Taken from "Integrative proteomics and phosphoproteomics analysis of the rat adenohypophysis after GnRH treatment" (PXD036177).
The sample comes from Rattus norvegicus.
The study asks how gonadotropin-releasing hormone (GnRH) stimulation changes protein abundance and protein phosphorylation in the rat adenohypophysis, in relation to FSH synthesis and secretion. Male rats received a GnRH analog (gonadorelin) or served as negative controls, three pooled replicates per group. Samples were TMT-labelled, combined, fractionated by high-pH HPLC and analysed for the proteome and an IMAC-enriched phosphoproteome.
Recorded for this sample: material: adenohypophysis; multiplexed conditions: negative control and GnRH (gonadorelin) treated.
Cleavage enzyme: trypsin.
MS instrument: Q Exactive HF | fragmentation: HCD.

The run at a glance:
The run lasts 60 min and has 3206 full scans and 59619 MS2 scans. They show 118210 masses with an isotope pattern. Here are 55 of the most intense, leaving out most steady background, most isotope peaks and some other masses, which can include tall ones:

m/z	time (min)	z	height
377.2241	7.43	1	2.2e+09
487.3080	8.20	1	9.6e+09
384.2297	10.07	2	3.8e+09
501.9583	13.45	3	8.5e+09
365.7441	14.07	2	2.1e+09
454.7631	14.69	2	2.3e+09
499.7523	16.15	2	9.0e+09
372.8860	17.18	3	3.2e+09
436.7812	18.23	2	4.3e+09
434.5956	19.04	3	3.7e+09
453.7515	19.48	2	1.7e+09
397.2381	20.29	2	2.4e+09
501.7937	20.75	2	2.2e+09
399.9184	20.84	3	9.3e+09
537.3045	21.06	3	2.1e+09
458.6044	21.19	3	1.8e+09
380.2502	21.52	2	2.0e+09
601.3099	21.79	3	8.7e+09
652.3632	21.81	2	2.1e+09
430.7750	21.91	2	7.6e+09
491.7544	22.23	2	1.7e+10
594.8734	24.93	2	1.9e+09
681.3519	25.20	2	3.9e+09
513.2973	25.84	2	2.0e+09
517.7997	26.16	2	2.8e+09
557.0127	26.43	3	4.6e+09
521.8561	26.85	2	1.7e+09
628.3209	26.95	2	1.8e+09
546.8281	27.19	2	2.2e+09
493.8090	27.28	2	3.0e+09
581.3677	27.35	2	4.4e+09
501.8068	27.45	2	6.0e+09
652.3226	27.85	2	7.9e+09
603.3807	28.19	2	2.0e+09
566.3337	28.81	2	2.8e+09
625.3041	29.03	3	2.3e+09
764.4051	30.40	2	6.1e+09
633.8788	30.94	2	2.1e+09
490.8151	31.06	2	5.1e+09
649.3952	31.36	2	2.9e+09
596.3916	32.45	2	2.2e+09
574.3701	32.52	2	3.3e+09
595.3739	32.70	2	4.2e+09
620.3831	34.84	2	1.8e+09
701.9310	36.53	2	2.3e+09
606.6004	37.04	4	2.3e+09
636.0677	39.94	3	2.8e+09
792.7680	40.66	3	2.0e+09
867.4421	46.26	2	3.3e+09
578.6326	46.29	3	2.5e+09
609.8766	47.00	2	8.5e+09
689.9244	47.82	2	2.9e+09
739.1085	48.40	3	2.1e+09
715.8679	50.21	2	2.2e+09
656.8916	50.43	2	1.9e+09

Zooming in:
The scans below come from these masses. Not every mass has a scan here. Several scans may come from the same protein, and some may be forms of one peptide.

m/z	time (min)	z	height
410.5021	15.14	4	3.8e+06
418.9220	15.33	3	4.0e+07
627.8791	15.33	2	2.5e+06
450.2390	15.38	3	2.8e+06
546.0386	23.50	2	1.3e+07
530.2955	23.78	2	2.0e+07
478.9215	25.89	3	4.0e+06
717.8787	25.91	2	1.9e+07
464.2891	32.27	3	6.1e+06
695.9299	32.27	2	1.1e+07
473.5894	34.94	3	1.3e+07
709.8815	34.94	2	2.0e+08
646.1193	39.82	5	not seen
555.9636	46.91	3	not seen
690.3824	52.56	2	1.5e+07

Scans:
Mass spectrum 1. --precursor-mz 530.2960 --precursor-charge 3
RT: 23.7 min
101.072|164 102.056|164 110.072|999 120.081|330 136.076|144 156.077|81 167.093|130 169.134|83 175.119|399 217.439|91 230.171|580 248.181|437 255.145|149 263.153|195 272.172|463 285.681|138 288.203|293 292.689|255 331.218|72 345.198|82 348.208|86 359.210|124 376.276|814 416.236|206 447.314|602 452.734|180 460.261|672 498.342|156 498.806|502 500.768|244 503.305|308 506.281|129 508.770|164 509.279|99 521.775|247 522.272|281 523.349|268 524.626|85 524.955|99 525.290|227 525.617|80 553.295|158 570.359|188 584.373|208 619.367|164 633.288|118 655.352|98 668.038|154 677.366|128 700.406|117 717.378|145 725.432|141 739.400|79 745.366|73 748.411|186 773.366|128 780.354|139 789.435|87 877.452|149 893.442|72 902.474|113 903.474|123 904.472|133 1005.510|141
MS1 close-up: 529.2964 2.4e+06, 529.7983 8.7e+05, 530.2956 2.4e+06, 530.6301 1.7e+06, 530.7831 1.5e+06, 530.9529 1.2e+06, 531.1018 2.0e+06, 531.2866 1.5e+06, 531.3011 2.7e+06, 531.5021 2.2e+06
Fragment ions:
* 101.072 = immonium Q
* 102.056 = immonium E
* 110.072 = immonium H
* 120.081 = immonium F
* 230.171 = tag ion
* 292.689 = y3^2
* 331.218 = a1
* 348.208 = y4-17^2
* 359.210 = b1
* 376.276 = y1
* 447.314 = y2
* 506.281 = b2
* 524.626 = prec-17^3
* 584.373 = y3
* 619.367 = b3
* 748.411 = b4
* 877.452 = b5
* 1005.510 = b6
Leading candidate: (+229.16)-EFIEQ(+0.98)QHAK(+229.16) [0.95] or (+229.16)-EFIEQQ(+0.98)HAK(+229.16) [0.05]
Positional isomers that this scan does not fully resolve.

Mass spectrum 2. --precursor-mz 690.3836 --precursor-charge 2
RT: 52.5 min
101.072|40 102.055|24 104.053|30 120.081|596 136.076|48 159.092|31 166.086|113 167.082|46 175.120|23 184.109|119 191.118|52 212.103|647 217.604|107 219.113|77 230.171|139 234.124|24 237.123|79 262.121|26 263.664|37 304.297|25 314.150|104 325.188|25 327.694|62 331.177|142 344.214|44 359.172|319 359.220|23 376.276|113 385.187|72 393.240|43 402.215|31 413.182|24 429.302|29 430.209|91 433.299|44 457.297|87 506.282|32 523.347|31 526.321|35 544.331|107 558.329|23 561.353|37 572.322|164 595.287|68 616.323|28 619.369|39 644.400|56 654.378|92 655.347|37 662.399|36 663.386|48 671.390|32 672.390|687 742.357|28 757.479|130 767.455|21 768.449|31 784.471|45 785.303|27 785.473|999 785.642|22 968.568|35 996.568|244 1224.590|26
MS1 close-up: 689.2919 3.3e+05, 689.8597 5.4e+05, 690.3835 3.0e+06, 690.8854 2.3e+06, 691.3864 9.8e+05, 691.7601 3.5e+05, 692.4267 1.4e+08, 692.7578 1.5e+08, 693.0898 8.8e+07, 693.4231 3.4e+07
Fragment ions:
* 101.072 = immonium Q
* 120.081 = immonium F
* 166.086 = y1
* 184.109 = internal PN-28
* 212.103 = internal PN
* 219.113 = y2-18
* 230.171 = tag ion
* 234.124 = internal NF-28
* 237.123 = y2
* 262.121 = internal NF
* 325.188 = internal LPN
* 344.214 = b1
* 359.172 = internal PNF
* 429.302 = a2
* 430.209 = internal PNFA
* 457.297 = b2
* 526.321 = b3-18
* 544.331 = b3
* 595.287 = y5
* 654.378 = b4-18
* 672.390 = b4
* 757.479 = a5
* 767.455 = b5-18
* 768.449 = b5-17
* 785.473 = b5
* 968.568 = a7
* 996.568 = b7
Leading candidate: (+229.16)-NLSQLPNFAF [0.99]

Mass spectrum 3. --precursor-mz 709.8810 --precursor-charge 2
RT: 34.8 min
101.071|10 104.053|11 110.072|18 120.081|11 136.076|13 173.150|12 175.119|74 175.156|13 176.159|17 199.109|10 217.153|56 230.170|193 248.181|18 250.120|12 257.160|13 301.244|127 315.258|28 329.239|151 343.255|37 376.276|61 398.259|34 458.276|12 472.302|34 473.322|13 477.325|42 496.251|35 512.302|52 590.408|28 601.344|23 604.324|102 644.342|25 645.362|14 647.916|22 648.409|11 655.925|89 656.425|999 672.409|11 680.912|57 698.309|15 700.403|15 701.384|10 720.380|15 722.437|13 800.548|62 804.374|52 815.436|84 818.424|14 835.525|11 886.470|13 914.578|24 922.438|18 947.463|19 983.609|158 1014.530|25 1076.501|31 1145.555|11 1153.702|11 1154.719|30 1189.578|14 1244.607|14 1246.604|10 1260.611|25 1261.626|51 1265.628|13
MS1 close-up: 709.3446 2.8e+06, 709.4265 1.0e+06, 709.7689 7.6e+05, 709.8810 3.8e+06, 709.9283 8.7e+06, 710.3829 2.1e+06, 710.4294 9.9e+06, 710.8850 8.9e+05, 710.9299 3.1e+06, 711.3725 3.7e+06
Fragment ions:
* 101.071 = immonium Q
* 104.053 = immonium M
* 175.119 = y1
* 230.170 = tag ion
* 257.160 = y2-17
* 315.258 = a1
* 343.255 = b1
* 472.302 = b2
* 601.344 = b3
* 604.324 = y5
* 672.409 = a4
* 700.403 = b4
* 815.436 = b5
* 818.424 = y7
* 886.470 = b6
* 947.463 = y8
* 1014.530 = b7
* 1076.501 = y9
* 1145.555 = b8
Leading candidate: (+229.16)-IEEVDAQMVR [0.99]

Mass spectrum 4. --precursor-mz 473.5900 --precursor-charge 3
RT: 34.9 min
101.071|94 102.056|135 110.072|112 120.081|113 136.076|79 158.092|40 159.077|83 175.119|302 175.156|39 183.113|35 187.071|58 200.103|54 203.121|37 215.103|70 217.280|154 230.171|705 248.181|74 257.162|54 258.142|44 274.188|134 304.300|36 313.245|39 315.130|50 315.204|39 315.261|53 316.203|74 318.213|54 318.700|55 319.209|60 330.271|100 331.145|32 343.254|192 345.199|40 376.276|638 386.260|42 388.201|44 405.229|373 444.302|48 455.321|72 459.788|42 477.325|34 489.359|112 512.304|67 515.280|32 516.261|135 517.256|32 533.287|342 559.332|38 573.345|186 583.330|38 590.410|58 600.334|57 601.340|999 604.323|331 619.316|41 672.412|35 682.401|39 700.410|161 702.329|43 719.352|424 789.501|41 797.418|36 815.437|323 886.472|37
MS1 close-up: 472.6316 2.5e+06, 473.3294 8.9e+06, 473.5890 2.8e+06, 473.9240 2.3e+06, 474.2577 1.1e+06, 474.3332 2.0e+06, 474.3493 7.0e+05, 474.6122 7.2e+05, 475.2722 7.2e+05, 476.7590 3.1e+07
The same neutral mass as scan 3, in a different charge state and at about the same time. The peaks in common include scan 3's b1, b3, b4, b5, b6, y1 and y5.
Fragment ions:
* 101.071 = immonium Q
* 102.056 = immonium E
* 158.092 = y1-17
* 159.077 = internal DA-28
* 175.119 = y1
* 187.071 = internal DA
* 200.103 = internal AQ
* 215.103 = internal VD
* 230.171 = tag ion
* 257.162 = y2-17
* 274.188 = y2
* 315.130 = internal DAQ
* 315.261 = a1
* 331.145 = internal AQM
* 343.254 = b1
* 388.201 = y3-17
* 405.229 = y3
* 444.302 = a2
* 515.280 = y4-18
* 516.261 = y4-17
* 533.287 = y4
* 573.345 = a3
* 583.330 = b3-18
* 601.340 = b3
* 604.323 = y5
* 672.412 = a4
* 682.401 = b4-18
* 700.410 = b4
* 702.329 = y6-17
* 719.352 = y6
* 797.418 = b5-18
* 815.437 = b5
* 886.472 = b6
Leading candidate: (+229.16)-IEEVDAQMVR [0.99]

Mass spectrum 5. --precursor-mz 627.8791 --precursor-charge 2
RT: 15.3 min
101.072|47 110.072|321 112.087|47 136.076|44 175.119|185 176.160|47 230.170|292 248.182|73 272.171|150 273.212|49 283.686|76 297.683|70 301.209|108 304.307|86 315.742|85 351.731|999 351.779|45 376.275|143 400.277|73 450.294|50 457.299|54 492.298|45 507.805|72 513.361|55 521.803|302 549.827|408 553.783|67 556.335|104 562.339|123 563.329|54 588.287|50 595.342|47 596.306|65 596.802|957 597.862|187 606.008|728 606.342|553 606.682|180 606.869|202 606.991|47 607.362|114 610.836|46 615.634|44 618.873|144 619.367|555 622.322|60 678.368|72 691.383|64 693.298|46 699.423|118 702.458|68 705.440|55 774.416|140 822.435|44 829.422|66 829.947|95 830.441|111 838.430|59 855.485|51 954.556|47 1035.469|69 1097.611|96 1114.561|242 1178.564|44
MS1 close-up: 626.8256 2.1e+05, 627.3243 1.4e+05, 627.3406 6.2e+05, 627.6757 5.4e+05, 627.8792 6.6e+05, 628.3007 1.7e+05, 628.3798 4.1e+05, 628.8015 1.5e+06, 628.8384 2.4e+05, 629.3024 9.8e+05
Fragment ions:
* 101.072 = immonium Q
* 112.087 = immonium R-17
* 175.119 = y1
* 230.170 = tag ion
* 272.171 = y2
* 273.212 = a1
* 301.209 = b1
* 400.277 = b2
* 492.298 = b7^2
* 513.361 = b3
* 556.335 = y4
* 618.873 = prec-18^2
* 619.367 = prec-17^2
* 699.423 = b5
* 855.485 = y7
* 954.556 = y8
Leading candidate: (+229.16)-AVLGEQRPR [0.98]

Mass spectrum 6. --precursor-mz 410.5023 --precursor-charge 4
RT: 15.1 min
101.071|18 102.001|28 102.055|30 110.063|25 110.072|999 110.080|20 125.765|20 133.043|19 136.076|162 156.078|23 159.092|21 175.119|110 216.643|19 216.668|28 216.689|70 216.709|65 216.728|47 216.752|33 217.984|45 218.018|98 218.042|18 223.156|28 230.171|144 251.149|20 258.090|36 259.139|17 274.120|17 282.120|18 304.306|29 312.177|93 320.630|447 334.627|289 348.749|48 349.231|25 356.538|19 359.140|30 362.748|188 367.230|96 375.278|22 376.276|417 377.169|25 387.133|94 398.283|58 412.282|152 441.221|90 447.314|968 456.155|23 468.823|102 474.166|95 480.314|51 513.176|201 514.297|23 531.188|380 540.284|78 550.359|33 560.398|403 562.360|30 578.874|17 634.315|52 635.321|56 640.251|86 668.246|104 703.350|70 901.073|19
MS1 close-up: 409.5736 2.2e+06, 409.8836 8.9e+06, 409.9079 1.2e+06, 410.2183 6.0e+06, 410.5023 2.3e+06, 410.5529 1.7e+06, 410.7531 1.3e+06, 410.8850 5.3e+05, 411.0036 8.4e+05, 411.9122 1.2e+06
Fragment ions:
* 102.055 = immonium E
* 110.072 = immonium H
* 136.076 = immonium Y
* 175.119 = y1
* 230.171 = tag ion
* 312.177 = y2
* 362.748 = b2^2
* 412.282 = b3^2
* 441.221 = y3
* 468.823 = b4^2
* 540.284 = y4
* 550.359 = b5^2
* 703.350 = y5
Leading candidate: (+229.16)-K(+229.16)HVLYVEHR [0.99]

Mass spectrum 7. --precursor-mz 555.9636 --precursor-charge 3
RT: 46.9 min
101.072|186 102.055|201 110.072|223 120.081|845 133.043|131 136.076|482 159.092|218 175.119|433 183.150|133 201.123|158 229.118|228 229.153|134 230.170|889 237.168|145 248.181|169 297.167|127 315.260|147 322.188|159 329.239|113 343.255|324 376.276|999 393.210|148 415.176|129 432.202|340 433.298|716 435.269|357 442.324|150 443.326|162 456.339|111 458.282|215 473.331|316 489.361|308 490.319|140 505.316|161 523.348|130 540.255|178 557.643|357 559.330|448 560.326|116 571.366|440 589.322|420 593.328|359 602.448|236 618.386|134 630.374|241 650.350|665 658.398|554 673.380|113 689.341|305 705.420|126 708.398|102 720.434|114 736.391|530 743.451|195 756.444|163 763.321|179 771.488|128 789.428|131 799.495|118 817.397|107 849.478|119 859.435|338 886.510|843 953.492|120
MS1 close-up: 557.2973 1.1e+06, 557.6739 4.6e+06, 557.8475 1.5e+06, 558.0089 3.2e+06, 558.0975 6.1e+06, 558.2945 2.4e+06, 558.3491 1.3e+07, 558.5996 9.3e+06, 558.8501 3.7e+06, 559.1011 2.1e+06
Fragment ions:
* 101.072 = immonium Q
* 102.055 = immonium E
* 120.081 = immonium F
* 133.043 = immonium C(cam)
* 175.119 = y1
* 230.170 = tag ion
* 415.176 = y3-17
* 432.202 = y3
* 589.322 = b3
* 689.341 = y6
* 708.398 = a4
* 736.391 = b4
* 817.397 = y7
* 849.478 = b5
Leading candidate: (+229.16)-MVEFLQGTVPC(+57.02)R [0.95]

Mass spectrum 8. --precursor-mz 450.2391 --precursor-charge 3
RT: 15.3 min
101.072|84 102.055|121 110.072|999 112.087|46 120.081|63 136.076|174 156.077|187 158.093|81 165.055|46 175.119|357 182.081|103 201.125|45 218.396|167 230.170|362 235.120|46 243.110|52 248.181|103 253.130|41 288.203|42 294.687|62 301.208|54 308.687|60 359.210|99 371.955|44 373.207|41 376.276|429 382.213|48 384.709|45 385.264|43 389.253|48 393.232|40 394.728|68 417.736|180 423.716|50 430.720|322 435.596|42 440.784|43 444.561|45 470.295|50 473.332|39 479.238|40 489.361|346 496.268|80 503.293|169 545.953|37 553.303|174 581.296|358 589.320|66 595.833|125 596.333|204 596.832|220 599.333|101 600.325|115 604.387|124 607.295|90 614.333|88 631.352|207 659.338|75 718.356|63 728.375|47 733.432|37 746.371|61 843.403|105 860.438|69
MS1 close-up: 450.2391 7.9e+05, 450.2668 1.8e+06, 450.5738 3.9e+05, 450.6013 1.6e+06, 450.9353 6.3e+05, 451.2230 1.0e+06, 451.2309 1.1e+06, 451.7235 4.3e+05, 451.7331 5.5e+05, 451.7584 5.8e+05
Fragment ions:
* 101.072 = immonium Q
* 110.072 = immonium H
* 112.087 = immonium R-17
* 136.076 = immonium Y
* 158.093 = y1-17
* 175.119 = y1
* 230.170 = tag ion
* 288.203 = y2
* 384.709 = y6^2
* 389.253 = y3
* 393.232 = b1
* 423.716 = b5^2
* 444.561 = prec-17^3
* 503.293 = y4
* 553.303 = a3
* 581.296 = b3
* 631.352 = y5
* 718.356 = b4
Leading candidate: (+229.16)-YGMHQNTLR [0.99]

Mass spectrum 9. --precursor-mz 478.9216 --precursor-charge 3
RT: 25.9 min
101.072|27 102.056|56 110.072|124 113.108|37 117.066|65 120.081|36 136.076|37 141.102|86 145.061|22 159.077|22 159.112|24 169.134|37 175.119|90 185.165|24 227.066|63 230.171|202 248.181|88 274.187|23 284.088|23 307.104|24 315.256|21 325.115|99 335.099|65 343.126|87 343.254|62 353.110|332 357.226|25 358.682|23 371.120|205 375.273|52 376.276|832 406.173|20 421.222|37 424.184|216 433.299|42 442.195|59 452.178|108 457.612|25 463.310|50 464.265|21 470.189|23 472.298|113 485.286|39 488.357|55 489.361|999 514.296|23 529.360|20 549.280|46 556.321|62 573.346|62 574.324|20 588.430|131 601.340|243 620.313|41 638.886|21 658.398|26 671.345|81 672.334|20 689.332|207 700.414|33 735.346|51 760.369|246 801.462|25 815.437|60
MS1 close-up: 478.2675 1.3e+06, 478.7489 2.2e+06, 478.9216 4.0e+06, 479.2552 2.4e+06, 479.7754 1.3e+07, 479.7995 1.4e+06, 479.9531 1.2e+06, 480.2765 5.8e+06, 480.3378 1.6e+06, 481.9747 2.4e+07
Relative to scan 4, this peptide measures about 15.99 Da heavier. Shared peaks include scan 4's b1, b3, b4, b5, y1 and y2. Shifted by that mass: that scan's y3 to 421.222, y4 to 549.280, y5 to 620.313, y6 to 735.346.
Fragment ions:
* 101.072 = immonium Q
* 102.056 = immonium E
* 175.119 = y1
* 230.171 = tag ion
* 274.187 = y2
* 315.256 = a1
* 343.254 = b1
* 357.226 = y3-64
* 421.222 = y3
* 472.298 = b2
* 485.286 = y4-64
* 549.280 = y4
* 556.321 = y5-64
* 573.346 = a3
* 601.340 = b3
* 620.313 = y5
* 671.345 = y6-64
* 700.414 = b4
* 735.346 = y6
* 815.437 = b5
Leading candidate: (+229.16)-IEEVDAQM(+15.99)VR [0.90]

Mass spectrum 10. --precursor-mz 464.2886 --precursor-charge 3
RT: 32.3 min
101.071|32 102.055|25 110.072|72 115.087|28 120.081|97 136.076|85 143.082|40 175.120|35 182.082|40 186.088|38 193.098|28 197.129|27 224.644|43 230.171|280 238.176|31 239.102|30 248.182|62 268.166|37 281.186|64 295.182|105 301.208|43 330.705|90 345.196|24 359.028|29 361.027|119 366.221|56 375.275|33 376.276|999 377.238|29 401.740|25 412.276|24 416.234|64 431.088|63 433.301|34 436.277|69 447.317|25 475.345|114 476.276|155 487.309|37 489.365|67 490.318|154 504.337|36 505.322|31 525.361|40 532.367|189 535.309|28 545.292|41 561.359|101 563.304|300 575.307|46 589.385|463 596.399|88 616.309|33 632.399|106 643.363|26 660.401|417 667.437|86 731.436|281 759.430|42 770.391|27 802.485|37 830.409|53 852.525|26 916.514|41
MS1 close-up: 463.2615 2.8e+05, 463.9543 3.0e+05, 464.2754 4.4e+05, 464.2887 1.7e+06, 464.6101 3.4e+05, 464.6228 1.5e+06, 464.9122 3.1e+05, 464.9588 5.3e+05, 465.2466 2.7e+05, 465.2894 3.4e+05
Fragment ions:
* 115.087 = internal AA-28
* 143.082 = internal AA
* 186.088 = internal AGG
* 230.171 = tag ion
* 238.176 = y2^2
* 376.276 = y1
* 412.276 = b2-64
* 475.345 = y2
* 476.276 = b2
* 525.361 = b3-64
* 532.367 = y3
* 561.359 = a3
* 589.385 = y4
* 596.399 = b4-64
* 632.399 = a4
* 660.401 = b4
* 667.437 = b5-64
* 731.436 = b5
* 916.514 = b8
Leading candidate: (+229.16)-M(+15.99)VLAAAGGVK(+229.16) [0.99]

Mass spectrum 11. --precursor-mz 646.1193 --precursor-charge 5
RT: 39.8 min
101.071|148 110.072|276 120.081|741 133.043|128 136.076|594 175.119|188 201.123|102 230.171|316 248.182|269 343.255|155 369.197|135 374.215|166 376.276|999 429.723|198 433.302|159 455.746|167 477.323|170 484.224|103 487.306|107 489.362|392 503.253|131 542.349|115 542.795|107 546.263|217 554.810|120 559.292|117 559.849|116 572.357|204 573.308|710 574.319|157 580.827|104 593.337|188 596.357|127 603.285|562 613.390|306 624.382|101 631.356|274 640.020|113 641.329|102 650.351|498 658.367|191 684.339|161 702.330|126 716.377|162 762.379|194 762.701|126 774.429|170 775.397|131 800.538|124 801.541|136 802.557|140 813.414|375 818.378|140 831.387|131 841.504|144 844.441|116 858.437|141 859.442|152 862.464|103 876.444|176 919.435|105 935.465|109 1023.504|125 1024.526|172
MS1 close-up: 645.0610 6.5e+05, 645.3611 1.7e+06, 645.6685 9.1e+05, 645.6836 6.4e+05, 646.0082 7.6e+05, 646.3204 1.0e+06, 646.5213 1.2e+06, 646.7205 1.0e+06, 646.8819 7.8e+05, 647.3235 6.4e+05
Fragment ions:
* 101.071 = immonium Q
* 175.119 = y1
* 230.171 = tag ion
* 343.255 = b1
* 374.215 = y4
* 542.349 = b3
* 546.263 = y6
* 596.357 = b4-17
* 603.285 = y7
* 613.390 = b4
* 716.377 = y8
* 831.387 = y9
* 841.504 = b6
* 919.435 = y29^3
* 935.465 = b16^2
Leading candidate: (+229.16)-LQAALDNEAGGRPAM(+15.99)EPGN(+0.98)GSLDLGGDAAGR [0.85]

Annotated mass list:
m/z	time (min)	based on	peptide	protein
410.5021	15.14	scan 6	(+229.16)-K(+229.16)HVLYVEHR	Tcf25
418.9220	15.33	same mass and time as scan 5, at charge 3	(+229.16)-AVLGEQRPR	Tcf25
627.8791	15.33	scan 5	(+229.16)-AVLGEQRPR	Tcf25
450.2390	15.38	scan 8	(+229.16)-YGMHQNTLR	Nmd3
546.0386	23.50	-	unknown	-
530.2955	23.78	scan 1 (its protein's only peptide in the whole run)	(+229.16)-EFIEQ(+0.98)QHAK(+229.16) (site uncertain)	Ndufb10 (rests on one peptide)
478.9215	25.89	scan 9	(+229.16)-IEEVDAQM(+15.99)VR	Uqcrc1
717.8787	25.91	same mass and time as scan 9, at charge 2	(+229.16)-IEEVDAQM(+15.99)VR	Uqcrc1
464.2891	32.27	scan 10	(+229.16)-M(+15.99)VLAAAGGVK(+229.16)	Uqcrc1
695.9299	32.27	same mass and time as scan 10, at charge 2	(+229.16)-M(+15.99)VLAAAGGVK(+229.16)	Uqcrc1
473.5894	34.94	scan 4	(+229.16)-IEEVDAQMVR	Uqcrc1
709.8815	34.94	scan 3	(+229.16)-IEEVDAQMVR	Uqcrc1
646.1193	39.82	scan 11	(+229.16)-LQAALDNEAGGRPAM(+15.99)EPGN(+0.98)GSLDLGGDAAGR	Hnrnpu
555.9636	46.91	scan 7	(+229.16)-MVEFLQGTVPC(+57.02)R	Nmd3
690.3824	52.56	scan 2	(+229.16)-NLSQLPNFAF	Tcf25

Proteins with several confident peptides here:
- Scans 2, 5 and 6: 3 peptides of Ribosome quality control complex subunit TCF25 (Tcf25, A0A8I6ASZ5). These scans cover residues 176-184, 200-208 and 401-410 of its 666 residues.
- Scans 3, 4, 9 and 10: 2 peptides of Cytochrome b-c1 complex subunit 1, mitochondrial (Uqcrc1, Q68FY0). These scans cover residues 229-238 and 433-442 of its 480 residues.
- Scans 7 and 8: 2 peptides of 60S ribosomal export protein NMD3 (Nmd3, F6PUQ7). These scans cover residues 221-229 and 250-261 of its 545 residues.